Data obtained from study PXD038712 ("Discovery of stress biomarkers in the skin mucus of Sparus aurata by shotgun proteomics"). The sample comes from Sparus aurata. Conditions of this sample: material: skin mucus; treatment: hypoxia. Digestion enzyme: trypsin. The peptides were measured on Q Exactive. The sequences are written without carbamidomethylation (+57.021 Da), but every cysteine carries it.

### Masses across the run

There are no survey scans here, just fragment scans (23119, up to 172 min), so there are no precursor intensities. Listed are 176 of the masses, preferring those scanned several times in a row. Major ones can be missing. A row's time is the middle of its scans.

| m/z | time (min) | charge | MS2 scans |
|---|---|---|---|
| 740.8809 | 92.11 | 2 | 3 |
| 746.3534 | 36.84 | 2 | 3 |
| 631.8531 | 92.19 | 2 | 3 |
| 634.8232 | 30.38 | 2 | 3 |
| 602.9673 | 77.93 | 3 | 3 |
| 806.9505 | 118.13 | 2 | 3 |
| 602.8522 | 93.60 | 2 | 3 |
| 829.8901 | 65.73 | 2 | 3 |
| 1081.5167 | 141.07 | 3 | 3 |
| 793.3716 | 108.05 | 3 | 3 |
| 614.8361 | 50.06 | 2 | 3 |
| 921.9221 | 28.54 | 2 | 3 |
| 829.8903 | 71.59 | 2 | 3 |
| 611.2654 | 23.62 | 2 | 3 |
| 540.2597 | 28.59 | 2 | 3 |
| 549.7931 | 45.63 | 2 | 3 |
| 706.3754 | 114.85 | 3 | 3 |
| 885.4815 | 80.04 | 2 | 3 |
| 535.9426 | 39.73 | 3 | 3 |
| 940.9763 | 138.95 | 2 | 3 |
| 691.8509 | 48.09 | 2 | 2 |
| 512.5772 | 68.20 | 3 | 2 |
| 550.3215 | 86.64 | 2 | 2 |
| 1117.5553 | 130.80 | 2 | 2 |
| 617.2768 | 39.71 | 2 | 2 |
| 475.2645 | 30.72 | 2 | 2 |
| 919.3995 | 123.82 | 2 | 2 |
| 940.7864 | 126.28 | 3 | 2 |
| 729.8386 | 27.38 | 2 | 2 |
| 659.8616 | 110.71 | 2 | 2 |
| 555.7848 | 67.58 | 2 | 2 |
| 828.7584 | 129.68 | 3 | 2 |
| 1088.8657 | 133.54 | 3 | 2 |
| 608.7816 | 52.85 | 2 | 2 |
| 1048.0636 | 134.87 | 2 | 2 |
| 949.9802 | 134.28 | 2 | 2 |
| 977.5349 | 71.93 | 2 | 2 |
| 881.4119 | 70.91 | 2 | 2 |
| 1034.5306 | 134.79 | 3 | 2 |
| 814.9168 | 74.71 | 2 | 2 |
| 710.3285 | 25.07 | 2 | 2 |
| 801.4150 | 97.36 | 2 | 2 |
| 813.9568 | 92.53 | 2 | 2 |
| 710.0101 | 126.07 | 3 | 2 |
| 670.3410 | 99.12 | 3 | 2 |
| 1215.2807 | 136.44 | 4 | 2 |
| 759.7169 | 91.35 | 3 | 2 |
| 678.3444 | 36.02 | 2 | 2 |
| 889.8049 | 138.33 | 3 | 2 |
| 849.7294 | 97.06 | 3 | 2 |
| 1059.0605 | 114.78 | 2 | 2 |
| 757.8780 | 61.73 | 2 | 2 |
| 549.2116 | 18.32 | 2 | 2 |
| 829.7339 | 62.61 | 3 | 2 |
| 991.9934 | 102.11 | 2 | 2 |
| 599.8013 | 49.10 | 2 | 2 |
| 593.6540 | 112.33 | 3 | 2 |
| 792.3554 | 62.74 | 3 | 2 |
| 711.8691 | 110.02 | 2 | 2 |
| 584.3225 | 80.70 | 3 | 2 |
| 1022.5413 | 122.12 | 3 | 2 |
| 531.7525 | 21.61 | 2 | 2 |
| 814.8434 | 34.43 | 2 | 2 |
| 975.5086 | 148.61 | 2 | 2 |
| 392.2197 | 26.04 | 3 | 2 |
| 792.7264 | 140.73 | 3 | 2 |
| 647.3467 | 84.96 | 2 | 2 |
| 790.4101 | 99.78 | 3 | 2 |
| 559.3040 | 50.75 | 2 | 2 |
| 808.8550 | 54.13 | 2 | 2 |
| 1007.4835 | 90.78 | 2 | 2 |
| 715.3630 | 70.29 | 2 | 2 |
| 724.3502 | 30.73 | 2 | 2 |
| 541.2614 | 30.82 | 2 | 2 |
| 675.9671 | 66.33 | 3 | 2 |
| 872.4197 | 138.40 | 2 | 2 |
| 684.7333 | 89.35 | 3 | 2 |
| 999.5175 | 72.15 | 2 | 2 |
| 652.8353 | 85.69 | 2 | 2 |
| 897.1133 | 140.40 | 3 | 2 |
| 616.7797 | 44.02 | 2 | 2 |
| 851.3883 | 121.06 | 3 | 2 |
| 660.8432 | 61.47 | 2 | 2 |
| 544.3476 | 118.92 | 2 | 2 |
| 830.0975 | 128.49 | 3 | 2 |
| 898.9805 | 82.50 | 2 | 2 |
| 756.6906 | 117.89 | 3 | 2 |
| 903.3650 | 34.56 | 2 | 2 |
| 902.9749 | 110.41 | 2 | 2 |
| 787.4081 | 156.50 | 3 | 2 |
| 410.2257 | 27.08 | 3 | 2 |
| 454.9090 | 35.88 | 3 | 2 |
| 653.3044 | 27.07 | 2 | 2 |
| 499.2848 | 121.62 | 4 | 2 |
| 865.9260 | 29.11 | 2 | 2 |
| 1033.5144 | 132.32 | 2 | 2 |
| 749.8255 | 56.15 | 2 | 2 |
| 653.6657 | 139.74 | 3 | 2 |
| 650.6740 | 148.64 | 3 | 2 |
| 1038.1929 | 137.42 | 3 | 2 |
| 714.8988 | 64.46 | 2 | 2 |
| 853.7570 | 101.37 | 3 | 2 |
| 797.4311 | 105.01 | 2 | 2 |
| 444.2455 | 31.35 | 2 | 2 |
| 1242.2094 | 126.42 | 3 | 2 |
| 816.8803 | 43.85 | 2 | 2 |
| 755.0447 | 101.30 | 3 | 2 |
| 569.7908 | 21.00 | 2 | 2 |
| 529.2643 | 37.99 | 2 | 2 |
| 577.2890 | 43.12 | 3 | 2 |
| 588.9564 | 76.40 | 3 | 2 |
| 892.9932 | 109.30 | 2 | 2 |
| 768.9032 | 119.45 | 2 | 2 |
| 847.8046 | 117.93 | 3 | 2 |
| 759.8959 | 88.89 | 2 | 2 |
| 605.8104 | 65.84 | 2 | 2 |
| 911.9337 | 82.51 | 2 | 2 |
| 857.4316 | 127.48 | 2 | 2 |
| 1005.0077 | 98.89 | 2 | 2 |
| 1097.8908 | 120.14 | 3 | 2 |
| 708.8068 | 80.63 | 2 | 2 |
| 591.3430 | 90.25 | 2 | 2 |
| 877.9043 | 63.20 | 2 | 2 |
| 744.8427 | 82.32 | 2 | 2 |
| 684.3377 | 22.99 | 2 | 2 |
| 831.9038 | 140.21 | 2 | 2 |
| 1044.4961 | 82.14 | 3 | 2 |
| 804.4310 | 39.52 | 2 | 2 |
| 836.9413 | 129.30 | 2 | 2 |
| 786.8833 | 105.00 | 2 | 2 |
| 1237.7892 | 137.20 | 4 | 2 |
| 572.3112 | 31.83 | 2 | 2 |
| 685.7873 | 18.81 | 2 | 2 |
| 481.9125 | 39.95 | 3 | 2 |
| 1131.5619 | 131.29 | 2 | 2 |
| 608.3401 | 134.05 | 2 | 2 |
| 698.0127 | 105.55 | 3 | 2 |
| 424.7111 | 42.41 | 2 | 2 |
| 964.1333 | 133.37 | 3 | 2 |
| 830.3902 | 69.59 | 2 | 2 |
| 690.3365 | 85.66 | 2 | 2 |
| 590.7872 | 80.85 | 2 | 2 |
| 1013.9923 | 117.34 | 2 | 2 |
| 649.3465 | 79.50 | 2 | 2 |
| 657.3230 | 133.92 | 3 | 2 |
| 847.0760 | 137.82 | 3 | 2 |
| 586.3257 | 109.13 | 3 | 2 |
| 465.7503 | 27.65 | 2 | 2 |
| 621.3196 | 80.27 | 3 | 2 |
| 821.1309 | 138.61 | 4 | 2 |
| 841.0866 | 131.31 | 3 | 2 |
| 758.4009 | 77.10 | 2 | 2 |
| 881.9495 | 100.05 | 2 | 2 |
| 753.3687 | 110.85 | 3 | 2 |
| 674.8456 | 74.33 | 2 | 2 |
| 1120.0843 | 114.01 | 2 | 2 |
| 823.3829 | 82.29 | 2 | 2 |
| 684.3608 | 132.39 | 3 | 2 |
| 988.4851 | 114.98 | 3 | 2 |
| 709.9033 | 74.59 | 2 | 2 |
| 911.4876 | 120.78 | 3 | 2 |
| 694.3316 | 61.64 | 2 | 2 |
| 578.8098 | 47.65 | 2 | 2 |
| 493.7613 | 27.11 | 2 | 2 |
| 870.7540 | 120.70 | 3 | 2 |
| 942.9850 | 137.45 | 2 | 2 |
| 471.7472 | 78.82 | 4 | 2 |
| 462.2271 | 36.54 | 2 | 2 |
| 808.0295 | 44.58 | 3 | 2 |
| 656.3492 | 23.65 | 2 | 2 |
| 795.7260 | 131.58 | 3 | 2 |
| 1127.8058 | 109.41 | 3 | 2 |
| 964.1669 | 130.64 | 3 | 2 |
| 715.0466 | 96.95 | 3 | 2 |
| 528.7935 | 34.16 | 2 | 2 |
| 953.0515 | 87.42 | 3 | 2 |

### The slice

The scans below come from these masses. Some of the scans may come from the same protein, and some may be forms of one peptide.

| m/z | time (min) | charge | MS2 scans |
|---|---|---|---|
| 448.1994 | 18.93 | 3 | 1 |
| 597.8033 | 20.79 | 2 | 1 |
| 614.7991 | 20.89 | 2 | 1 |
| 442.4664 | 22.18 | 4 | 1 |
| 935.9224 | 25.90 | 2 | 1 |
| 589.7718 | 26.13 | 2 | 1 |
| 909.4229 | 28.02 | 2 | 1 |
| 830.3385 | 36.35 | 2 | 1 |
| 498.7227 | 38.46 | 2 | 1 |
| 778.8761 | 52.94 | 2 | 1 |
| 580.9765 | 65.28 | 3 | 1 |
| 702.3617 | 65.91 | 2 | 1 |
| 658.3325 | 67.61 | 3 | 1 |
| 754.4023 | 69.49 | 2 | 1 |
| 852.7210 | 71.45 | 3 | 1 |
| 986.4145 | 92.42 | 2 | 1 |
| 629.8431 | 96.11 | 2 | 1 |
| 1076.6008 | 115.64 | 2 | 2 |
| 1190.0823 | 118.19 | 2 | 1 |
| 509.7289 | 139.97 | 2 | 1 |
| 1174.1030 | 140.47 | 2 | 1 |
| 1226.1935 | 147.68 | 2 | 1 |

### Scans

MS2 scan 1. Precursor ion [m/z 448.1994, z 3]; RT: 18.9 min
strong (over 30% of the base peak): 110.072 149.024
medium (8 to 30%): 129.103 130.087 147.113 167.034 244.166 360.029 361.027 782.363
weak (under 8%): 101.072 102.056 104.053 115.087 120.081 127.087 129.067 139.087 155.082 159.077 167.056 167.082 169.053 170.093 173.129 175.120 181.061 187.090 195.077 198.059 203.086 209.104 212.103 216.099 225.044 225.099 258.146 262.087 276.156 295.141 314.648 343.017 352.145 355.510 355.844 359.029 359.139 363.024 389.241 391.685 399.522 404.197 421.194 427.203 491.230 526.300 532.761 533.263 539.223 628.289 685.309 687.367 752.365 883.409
Top candidate: M[+15.9949]MHASQDHLEK
Est. probability: 50%
Also possible: MM[+15.9949]HASQDHLEK, probability 45%
Source protein: Nucleoside diphosphate kinase (LOC115571334, A0A671VSM6)
Ions assigned under the best match:
| m/z | ion |
|---|---|
| 110.072 | H immonium |
| 129.103 | y1-H2O |
| 147.113 | y1 |
| 130.087 | y1-NH3 |
| 104.053 | M immonium |
| 258.146 | y2-H2O |
| 101.072 | Q immonium |
| 752.365 | y6-NH3 |
| 102.056 | E immonium |
| 352.145 | b3-CH4SO |
| 532.761 | y9²⁺ |
| 526.300 | y4 |
| 276.156 | y2 |
| 355.510 | y9³⁺ |
| 389.241 | y3 |

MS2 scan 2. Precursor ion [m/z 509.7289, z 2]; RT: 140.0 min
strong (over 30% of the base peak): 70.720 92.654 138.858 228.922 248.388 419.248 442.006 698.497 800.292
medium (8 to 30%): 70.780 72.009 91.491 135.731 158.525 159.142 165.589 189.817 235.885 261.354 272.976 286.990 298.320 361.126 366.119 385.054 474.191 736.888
Top candidate: none found

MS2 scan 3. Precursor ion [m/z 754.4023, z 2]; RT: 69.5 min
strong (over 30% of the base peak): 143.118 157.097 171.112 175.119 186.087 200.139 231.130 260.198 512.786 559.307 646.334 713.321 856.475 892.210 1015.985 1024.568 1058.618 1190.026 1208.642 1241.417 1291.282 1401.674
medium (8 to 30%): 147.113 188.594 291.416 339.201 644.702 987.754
Top candidate: GIEPSPAPLSPSDIK
Est. probability: 99%
Also possible: none close
Source protein: Ubiquitin recognition factor in ER-associated degradation protein 1 (UFD1, A0A671TFY7)
Ions assigned:
| m/z | ion |
|---|---|
| 856.475 | y8 |
| 143.118 | a2 |
| 171.112 | b2 |
| 512.786 | y10²⁺ |
| 1024.568 | y10 |
| 260.198 | y2 |
| 1208.642 | y12 |
| 559.307 | y5 |
| 646.334 | y6 |
| 147.113 | y1 |

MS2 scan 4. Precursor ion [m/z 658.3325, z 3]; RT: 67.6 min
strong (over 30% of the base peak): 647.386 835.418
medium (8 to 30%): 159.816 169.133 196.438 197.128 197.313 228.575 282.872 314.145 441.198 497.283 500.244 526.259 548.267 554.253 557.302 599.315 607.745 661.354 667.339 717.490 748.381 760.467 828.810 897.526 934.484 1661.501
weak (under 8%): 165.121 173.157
Top candidate: VSGQQVPVEDVSSLSDQAK
Est. probability: 90%
Also possible: none close
Source protein: EKC/KEOPS complex subunit TPRKB (tprkb, A0A671YSS6)
Ions assigned:
| m/z | ion |
|---|---|
| 835.418 | y8 |
| 748.381 | y7 |
| 599.315 | b6 |
| 548.267 | y5 |
| 441.198 | int. PVED |
| 500.244 | b5 |
| 934.484 | y9 |
| 661.354 | y6 |
| 314.145 | int. GQQ |

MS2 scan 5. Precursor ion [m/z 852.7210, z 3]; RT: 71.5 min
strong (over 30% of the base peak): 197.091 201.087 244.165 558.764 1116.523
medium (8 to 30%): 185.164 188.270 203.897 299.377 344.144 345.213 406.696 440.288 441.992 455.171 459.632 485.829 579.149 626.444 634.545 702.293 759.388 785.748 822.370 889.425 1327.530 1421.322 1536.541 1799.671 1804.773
Top candidate: [+42.0106]-TAEEQTSEGQHSIPMEGEDITPK
Est. probability: 90%
Also possible: none close
Source protein: peptidylprolyl isomerase (FKBP4, A0A671VQE1)
Ions assigned:
| m/z | ion |
|---|---|
| 1116.523 | y10 |
| 244.165 | y2 |
| 201.087 | int. AE |
| 197.091 | b2-H2O |
| 558.764 | y10²⁺ |
| 702.293 | b6 |
| 344.144 | b3 |
| 759.388 | y7 |
| 345.213 | y3 |
| 1327.530 | b12 |
| 455.171 | b4-H2O |
| 440.288 | y4-H2O |

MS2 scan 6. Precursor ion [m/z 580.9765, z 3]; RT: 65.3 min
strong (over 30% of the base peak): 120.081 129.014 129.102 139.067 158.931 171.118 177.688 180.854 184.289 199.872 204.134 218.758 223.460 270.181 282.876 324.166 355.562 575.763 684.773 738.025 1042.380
Top candidate: not identified

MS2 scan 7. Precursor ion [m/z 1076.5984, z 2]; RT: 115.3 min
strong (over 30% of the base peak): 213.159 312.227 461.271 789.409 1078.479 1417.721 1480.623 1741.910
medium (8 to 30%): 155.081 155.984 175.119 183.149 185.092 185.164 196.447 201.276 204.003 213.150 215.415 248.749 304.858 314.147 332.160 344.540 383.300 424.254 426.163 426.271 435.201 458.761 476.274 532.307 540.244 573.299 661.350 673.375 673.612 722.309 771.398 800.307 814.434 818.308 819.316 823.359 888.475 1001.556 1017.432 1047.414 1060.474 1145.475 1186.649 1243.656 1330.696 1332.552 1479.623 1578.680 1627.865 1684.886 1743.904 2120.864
Top candidate: VLVVGGPLSSGGQLVQEAGGLSK
Est. probability: 99%
Also possible: none close
Source protein: Desmoglein-2-like (LOC115592030, A0A671UTH7)
Ions assigned:
| m/z | ion |
|---|---|
| 213.159 | b2 |
| 1741.910 | y19 |
| 312.227 | b3 |
| 1417.721 | y15 |
| 789.409 | y8 |
| 461.271 | y5 |
| 1627.865 | y17 |
| 661.350 | y7 |
| 1330.696 | y14 |
| 185.164 | a2 |
| 1684.886 | y18 |
| 532.307 | y6 |
| 888.475 | y9 |
| 1243.656 | y13 |
| 155.081 | int. GP |
| 1001.556 | y10 |
| 814.434 | y17²⁺ |
| 1186.649 | y12 |
| 771.398 | y8-H2O |

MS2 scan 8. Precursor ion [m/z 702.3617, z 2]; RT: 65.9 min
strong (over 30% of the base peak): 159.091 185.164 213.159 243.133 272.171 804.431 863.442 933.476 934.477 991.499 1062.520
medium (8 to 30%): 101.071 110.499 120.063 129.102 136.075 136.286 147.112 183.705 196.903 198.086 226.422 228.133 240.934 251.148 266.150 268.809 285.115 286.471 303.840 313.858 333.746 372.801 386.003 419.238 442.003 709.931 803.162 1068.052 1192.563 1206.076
Top candidate: VLEEETGQVFPR
Est. probability: 99%
Also possible: none close
Source protein: 5-oxoprolinase, ATP-hydrolysing (OPLAH, A0A671WEW8)
Ions assigned:
| m/z | ion |
|---|---|
| 185.164 | a2 |
| 213.159 | b2 |
| 804.431 | y7 |
| 272.171 | y2 |
| 933.476 | y8 |
| 1062.520 | y9 |
| 419.238 | y3 |
| 101.071 | Q immonium |

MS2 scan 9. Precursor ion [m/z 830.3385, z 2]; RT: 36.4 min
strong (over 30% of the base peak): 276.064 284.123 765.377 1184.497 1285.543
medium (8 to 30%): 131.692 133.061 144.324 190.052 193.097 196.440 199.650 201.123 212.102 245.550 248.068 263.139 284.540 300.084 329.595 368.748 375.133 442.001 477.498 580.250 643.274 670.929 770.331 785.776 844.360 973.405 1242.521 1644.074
Top candidate: DCVTPNEYTASCSR
Est. probability: 90%
Also possible: none close
Source protein: Vacuolar protein sorting-associated protein 28 homolog (VPS28, A0A671UEM2)
Ions assigned:
| m/z | ion |
|---|---|
| 1184.497 | y10 |
| 276.064 | b2 |
| 1285.543 | y11 |
| 201.123 | int. VT |
| 973.405 | y8 |
| 643.274 | y11²⁺ |
| 580.250 | y5 |
| 375.133 | b3 |
| 212.102 | int. PN |
| 248.068 | a2 |
| 844.360 | y7 |

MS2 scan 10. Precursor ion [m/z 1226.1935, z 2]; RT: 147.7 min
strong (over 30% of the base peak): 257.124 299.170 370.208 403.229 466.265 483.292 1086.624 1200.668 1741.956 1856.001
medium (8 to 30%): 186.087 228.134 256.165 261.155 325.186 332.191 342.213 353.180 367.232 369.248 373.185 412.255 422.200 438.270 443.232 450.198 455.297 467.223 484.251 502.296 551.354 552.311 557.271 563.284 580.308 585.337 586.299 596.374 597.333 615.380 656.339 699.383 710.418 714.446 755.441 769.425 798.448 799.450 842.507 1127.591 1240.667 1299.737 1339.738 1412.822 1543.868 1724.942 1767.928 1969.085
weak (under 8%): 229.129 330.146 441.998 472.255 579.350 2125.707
Top candidate: INAALINPTMLVNPFQVLVAANK
Est. probability: 98%
Also possible: none close
Source protein: EKC/KEOPS complex subunit TPRKB (tprkb, A0A671YSS6)
Ions assigned:
| m/z | ion |
|---|---|
| 370.208 | b4 |
| 1741.956 | y16 |
| 483.292 | b5 |
| 257.124 | int. NAA |
| 299.170 | b3 |
| 1856.001 | y17 |
| 1086.624 | y10 |
| 1200.668 | y11 |
| 466.265 | b5-NH3 |
| 403.229 | y4 |
| 353.180 | b4-NH3 |
| 1299.737 | y12 |
| 228.134 | b2 |
| 596.374 | b6 |
| 1412.822 | y13 |
| 438.270 | int. LINP |
| 502.296 | y5 |
| 1969.085 | y18 |
| 455.297 | a5 |
| 656.339 | int. PTMLVN |
| 615.380 | y6 |
| 714.446 | y7 |
| 256.165 | int. AAL |
| 332.191 | y3 |
| 373.185 | int. PFQ |
| 342.213 | a4 |
| 585.337 | int. PFQVL |
| 1724.942 | y16-NH3 |
| 369.248 | int. AALI |
| 325.186 | int. INP |
| 186.087 | int. NA |
| 412.255 | int. ALIN |
| 443.232 | int. PTML |
| 710.418 | b7 |
| 261.155 | y2 |
| 842.507 | y8 |
| 1543.868 | y14 |
| 472.255 | int. PFQV |
| 579.350 | b6-NH3 |
| 330.146 | int. PTM |

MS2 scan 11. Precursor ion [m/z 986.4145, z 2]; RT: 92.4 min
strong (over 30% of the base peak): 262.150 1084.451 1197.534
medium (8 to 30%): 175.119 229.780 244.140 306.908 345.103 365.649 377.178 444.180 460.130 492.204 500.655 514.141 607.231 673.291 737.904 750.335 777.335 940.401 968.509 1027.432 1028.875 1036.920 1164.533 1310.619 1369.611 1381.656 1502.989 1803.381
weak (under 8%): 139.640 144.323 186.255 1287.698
Top candidate: MDDNDALLGSYAVDDDSR
Est. probability: 99%
Also possible: none close
Source protein: Tubulin folding cofactor B (TBCB, A0A671VWR8)
Ions assigned:
| m/z | ion |
|---|---|
| 1084.451 | y10 |
| 262.150 | y2 |
| 1197.534 | y11 |
| 1310.619 | y12 |
| 1027.432 | y9 |
| 492.204 | y4 |
| 175.119 | y1 |
| 1381.656 | y13 |
| 940.401 | y8 |
| 345.103 | int. DDN |
| 607.231 | y5 |
| 777.335 | y7 |
| 460.130 | int. DDND |
| 377.178 | y3 |
| 244.140 | y2-H2O |

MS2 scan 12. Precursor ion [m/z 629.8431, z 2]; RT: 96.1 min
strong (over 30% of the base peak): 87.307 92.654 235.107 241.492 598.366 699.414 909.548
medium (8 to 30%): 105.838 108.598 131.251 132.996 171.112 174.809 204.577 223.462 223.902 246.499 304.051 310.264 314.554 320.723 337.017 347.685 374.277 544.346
Top candidate: DFSPLTPNIVR
Est. probability: 90%
Also possible: none close
Source protein: Protein VAC14 homolog (VAC14, A0A671XQQ6)
Ions assigned:
| m/z | ion |
|---|---|
| 598.366 | y5 |
| 235.107 | a2 |
| 699.414 | y6 |
| 909.548 | y8 |

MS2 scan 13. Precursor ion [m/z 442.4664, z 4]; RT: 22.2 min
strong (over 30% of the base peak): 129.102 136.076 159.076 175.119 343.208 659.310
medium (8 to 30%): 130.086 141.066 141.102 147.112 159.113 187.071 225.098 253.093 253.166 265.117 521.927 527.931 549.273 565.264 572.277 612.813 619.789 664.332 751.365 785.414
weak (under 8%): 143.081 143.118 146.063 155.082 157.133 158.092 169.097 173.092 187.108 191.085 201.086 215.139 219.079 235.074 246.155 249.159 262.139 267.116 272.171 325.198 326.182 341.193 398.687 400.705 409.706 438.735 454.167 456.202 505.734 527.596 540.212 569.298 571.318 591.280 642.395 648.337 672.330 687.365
Top candidate: DALRETAVDHSNDPAR
Est. probability: 99%
Also possible: none close
Source protein: T-complex protein 1 subunit beta (CCT2, A0A671W8P1)
Ions assigned:
| m/z | ion |
|---|---|
| 343.208 | y3 |
| 159.076 | a2 |
| 659.310 | y6 |
| 175.119 | y1 |
| 187.071 | b2 |
| 572.277 | y5 |
| 246.155 | y2 |
| 454.167 | int. DHSN |
| 158.092 | y1-NH3 |
| 326.182 | y3-NH3 |
| 398.687 | y7²⁺ |
| 527.596 | y14³⁺ |
| 505.734 | y9²⁺ |
| 456.202 | y8²⁺ |
| 325.198 | y3-H2O |

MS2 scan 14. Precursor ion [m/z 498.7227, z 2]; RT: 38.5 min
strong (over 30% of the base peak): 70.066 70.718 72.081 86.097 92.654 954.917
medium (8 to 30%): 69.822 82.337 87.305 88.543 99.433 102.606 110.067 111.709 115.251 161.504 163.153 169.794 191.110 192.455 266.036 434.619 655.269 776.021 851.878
Top candidate: ANRDYDDK
Est. probability: 60%
Also possible: none close
Source protein: Calbindin 2b (CALB2, A0A671UCF7), if the peptide is right
Ions assigned:
| m/z | ion |
|---|---|
| 655.269 | y5 |

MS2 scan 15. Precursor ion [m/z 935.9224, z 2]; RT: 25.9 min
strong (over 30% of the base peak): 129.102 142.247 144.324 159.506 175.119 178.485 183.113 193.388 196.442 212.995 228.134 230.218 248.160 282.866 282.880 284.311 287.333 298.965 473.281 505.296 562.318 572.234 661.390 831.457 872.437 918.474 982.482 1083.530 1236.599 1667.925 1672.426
Top candidate: LNDNDSETSSM[+15.9949]VGGTVTK
Est. probability: 90%
Also possible: none close
Source protein: Lamin A (LMNA, A0A671W445)
Ions assigned:
| m/z | ion |
|---|---|
| 562.318 | y6 |
| 982.482 | y10 |
| 661.390 | y7 |
| 1083.530 | y11 |
| 248.160 | y2 |
| 572.234 | b5 |
| 129.102 | y1-H2O |
| 831.457 | y9-CH4SO |
| 505.296 | y5 |
| 228.134 | b2 |

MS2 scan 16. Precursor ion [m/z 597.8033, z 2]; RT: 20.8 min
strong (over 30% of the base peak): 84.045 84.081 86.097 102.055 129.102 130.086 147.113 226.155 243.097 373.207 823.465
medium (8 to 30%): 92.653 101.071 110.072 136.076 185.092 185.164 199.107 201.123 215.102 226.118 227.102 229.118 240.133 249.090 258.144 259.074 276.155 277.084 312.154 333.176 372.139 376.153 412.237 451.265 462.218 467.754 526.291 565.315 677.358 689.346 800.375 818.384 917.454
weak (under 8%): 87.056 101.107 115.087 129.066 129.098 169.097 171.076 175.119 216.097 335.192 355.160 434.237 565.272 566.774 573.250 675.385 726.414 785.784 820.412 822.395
Top candidate: none found
Part of the spectrum fits: M[+15.9949]EVEVQEGEK (2+), giving y1 147.113, y2 276.155, b2 277.084, y3 333.176, b3 376.153, y4 462.218, y6 689.346, y7 818.384, y8 917.454

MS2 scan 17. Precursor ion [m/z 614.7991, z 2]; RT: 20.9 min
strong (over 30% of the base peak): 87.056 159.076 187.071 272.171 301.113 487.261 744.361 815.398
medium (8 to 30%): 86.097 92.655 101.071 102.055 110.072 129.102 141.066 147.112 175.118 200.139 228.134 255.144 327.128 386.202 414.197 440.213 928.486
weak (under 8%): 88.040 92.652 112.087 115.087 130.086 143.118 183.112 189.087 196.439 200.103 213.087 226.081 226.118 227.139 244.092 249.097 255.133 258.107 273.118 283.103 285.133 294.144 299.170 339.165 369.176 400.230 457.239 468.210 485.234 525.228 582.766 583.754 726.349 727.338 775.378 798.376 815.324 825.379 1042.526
Top candidate: GENLAQESQPR
Est. probability: 99%
Also possible: none close
Source protein: Exocyst complex component Sec8 (EXOC4, A0A671Z1S1)
Ions assigned:
| m/z | ion |
|---|---|
| 815.398 | y7 |
| 744.361 | y6 |
| 301.113 | b3 |
| 272.171 | y2 |
| 87.056 | N immonium |
| 187.071 | b2 |
| 487.261 | y4 |
| 159.076 | a2 |
| 200.139 | int. NL-CO |
| 86.097 | L/I immonium |
| 386.202 | a4 |
| 928.486 | y8 |
| 228.134 | int. NL |
| 175.118 | y1 |
| 101.071 | Q immonium |
| 414.197 | b4 |
| 102.055 | E immonium |
| 255.144 | y2-NH3 |
| 726.349 | y6-H2O |
| 400.230 | y3 |
| 485.234 | b5 |
| 226.081 | int. EN-H2O |
| 299.170 | int. NLA |
| 244.092 | int. EN |
| 273.118 | a3 |
| 457.239 | a5 |
| 226.118 | int. QP |
| 727.338 | y6-NH3 |
| 200.103 | int. AQ |
| 258.107 | int. QE |
| 468.210 | b5-NH3 |
| 1042.526 | y9 |
| 112.087 | R-NH3 immonium |
| 798.376 | y7-NH3 |
| 283.103 | b3-H2O |

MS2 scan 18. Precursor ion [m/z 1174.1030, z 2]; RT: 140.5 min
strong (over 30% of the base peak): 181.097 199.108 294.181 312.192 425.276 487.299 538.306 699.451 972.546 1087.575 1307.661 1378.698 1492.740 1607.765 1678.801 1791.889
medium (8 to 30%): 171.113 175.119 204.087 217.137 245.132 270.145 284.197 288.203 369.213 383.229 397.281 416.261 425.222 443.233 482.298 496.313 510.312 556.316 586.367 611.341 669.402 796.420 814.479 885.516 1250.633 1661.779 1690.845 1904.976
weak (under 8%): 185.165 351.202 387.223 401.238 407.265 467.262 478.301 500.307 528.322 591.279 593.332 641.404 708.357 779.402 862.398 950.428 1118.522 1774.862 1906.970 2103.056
Top candidate: MLPTIIADNAGYDSADLVAQLR
Est. probability: 99%
Also possible: none close
Source protein: T-complex protein 1 subunit beta (CCT2, A0A671W8P1)
Ions assigned:
| m/z | ion |
|---|---|
| 1678.801 | y16 |
| 1307.661 | y12 |
| 1791.889 | y17 |
| 294.181 | int. LPT-H2O |
| 487.299 | y4 |
| 312.192 | int. LPT |
| 699.451 | y6 |
| 1607.765 | y15 |
| 972.546 | y9 |
| 181.097 | int. PT-H2O |
| 1492.740 | y14 |
| 1087.575 | y10 |
| 1378.698 | y13 |
| 199.108 | int. PT |
| 425.276 | int. LPTI |
| 538.306 | b5-H2O |
| 1250.633 | y11 |
| 443.233 | b4 |
| 425.222 | b4-H2O |
| 611.341 | int. PTIIAD |
| 556.316 | b5 |
| 217.137 | a2 |
| 814.479 | y7 |
| 175.119 | y1 |
| 245.132 | b2 |
| 171.113 | int. VA |
| 416.261 | y3 |
| 586.367 | y5 |
| 1904.976 | y18 |
| 288.203 | y2 |
| 284.197 | int. LVA |
| 496.313 | int. PTIIA |
| 885.516 | y8 |
| 669.402 | b6 |
| 1661.779 | y16-NH3 |
| 641.404 | a6 |
| 528.322 | a5 |
| 2103.056 | y20 |
| 1774.862 | y17-NH3 |

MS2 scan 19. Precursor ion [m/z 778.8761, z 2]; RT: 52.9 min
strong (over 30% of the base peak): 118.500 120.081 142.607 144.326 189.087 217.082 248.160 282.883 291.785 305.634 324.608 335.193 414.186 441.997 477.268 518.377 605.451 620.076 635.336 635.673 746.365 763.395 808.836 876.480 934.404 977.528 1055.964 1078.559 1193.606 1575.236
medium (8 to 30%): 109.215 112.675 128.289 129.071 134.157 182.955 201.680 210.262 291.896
Top candidate: SEFDTTLQGTAASTK
Est. probability: 99%
Also possible: none close
Source protein: Exocyst complex component 7 (EXOC7, A0A671XPM6)
Ions assigned:
| m/z | ion |
|---|---|
| 120.081 | F immonium |
| 217.082 | b2 |
| 876.480 | y9 |
| 763.395 | y8 |
| 746.365 | y8-NH3 |
| 189.087 | a2 |
| 335.193 | y3 |
| 635.336 | y7 |
| 977.528 | y10 |
| 1193.606 | y12 |
| 477.268 | y5 |
| 248.160 | y2 |

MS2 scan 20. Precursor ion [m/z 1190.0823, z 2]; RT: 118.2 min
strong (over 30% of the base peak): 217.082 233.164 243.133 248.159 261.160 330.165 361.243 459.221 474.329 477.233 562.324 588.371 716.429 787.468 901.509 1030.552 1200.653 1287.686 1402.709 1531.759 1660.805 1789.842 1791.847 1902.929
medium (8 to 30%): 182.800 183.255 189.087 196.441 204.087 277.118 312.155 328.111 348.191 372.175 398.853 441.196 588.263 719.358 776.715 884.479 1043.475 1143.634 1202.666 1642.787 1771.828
Top candidate: FISEIEEEDSGLENAQNILTK
Est. probability: 99%
Also possible: none close
Source protein: Phosphotransferase (LOC115594786, A0A671VAV2)
Ions assigned:
| m/z | ion |
|---|---|
| 361.243 | y3 |
| 1287.686 | y12 |
| 477.233 | b4 |
| 233.164 | a2 |
| 1789.842 | y16 |
| 1402.709 | y13 |
| 1030.552 | y9 |
| 1200.653 | y11 |
| 248.159 | y2 |
| 901.509 | y8 |
| 261.160 | b2 |
| 1531.759 | y14 |
| 330.165 | int. ISE |
| 459.221 | b4-H2O |
| 217.082 | int. SE |
| 588.371 | y5 |
| 787.468 | y7 |
| 716.429 | y6 |
| 1660.805 | y15 |
| 1902.929 | y17 |
| 474.329 | y4 |
| 243.133 | int. EI |
| 1771.828 | y16-H2O |
| 1143.634 | y10 |
| 719.358 | b6 |
| 312.155 | int. ISE-H2O |
| 1642.787 | y15-H2O |
| 348.191 | b3 |
| 189.087 | int. SE-CO |
| 372.175 | int. EIE |
| 884.479 | y8-NH3 |

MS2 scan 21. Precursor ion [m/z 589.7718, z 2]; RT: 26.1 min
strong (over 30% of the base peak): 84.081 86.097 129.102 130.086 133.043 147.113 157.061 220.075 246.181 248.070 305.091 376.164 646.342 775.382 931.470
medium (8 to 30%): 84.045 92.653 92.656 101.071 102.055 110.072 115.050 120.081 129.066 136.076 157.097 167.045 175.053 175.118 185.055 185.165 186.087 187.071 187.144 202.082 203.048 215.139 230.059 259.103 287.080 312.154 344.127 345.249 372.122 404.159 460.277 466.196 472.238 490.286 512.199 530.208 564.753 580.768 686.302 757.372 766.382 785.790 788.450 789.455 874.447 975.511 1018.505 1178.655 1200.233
Top candidate: CSGVEGEDVVK
Est. probability: 99%
Also possible: none close
Source protein: Phosphotransferase (LOC115594786, A0A671VAV2)
Ions assigned:
| m/z | ion |
|---|---|
| 305.091 | b3 |
| 220.075 | a2 |
| 147.113 | y1 |
| 129.102 | y1-H2O |
| 775.382 | y7 |
| 133.043 | a1 |
| 248.070 | b2 |
| 84.081 | K-NH3 immonium |
| 646.342 | y6 |
| 130.086 | y1-NH3 |
| 246.181 | y2 |
| 931.470 | y9 |
| 376.164 | a4 |
| 287.080 | b3-H2O |
| 757.372 | y7-H2O |
| 1018.505 | y10 |
| 102.055 | E immonium |
| 157.097 | int. GV |
| 187.071 | int. EG |
| 460.277 | y4 |
| 345.249 | y3 |
| 84.045 | E-H2O immonium |
| 230.059 | b2-H2O |
| 874.447 | y8 |
| 404.159 | b4 |
| 580.768 | p-H2O²⁺ |

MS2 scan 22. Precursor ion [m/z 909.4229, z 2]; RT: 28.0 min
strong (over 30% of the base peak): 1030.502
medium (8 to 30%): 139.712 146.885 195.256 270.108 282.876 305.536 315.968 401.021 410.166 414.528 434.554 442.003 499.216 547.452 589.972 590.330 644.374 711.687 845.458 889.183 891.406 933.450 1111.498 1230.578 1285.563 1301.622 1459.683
Top candidate: ESAASAAAEPPASESEVSK
Est. probability: 90%
Also possible: none close
Source protein: RING-type domain-containing protein (scaf11, A0A671VV26)
Ions assigned:
| m/z | ion |
|---|---|
| 1030.502 | y10 |
| 1301.622 | y13 |
| 1230.578 | y12 |
| 499.216 | b6-H2O |
| 933.450 | y9 |
| 270.108 | b3-H2O |
| 1459.683 | y15 |

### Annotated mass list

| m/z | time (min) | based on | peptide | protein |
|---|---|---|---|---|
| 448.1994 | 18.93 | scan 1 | M[+15.9949]MHASQDHLEK (site uncertain) | Nucleoside diphosphate kinase (A0A671VSM6) |
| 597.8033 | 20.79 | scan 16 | unknown | - |
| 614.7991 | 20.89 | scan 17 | GENLAQESQPR | EXOC4 |
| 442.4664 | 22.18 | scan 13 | DALRETAVDHSNDPAR | CCT2 |
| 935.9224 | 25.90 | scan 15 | LNDNDSETSSM[+15.9949]VGGTVTK | LMNA |
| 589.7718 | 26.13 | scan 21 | CSGVEGEDVVK | Phosphotransferase (A0A671VAV2) |
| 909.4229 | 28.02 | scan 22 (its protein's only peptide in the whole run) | ESAASAAAEPPASESEVSK | scaf11 (rests on one peptide) |
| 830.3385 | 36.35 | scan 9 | DCVTPNEYTASCSR | VPS28 |
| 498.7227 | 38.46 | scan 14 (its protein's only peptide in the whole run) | ANRDYDDK (uncertain) | CALB2, if the peptide is right (rests on one peptide) |
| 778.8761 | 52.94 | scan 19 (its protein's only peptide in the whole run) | SEFDTTLQGTAASTK | EXOC7 (rests on one peptide) |
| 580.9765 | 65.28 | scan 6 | unknown | - |
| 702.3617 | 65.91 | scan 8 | VLEEETGQVFPR | OPLAH |
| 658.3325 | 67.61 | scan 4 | VSGQQVPVEDVSSLSDQAK | tprkb |
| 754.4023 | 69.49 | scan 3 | GIEPSPAPLSPSDIK | UFD1 |
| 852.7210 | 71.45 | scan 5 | [+42.0106]-TAEEQTSEGQHSIPMEGEDITPK | FKBP4 |
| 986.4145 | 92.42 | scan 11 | MDDNDALLGSYAVDDDSR | TBCB |
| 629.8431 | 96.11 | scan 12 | DFSPLTPNIVR | VAC14 |
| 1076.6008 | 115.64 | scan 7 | VLVVGGPLSSGGQLVQEAGGLSK | Desmoglein-2-like (A0A671UTH7) |
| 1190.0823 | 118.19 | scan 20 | FISEIEEEDSGLENAQNILTK | Phosphotransferase (A0A671VAV2) |
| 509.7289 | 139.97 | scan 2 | unknown | - |
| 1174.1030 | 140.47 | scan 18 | MLPTIIADNAGYDSADLVAQLR | CCT2 |
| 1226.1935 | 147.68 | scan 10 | INAALINPTMLVNPFQVLVAANK | tprkb |

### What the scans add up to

- Scans 4 and 10: 2 peptides of EKC/KEOPS complex subunit TPRKB (tprkb, A0A671YSS6). These scans cover residues 98-120 and 186-204 of its 235 residues.
- Scans 13 and 18: 2 peptides of T-complex protein 1 subunit beta (CCT2, A0A671W8P1). These scans cover residues 139-154 and 445-466 of its 535 residues.
- Scans 20 and 21: 2 peptides of Phosphotransferase (LOC115594786, A0A671VAV2). These scans cover residues 145-155 and 306-326 of its 455 residues.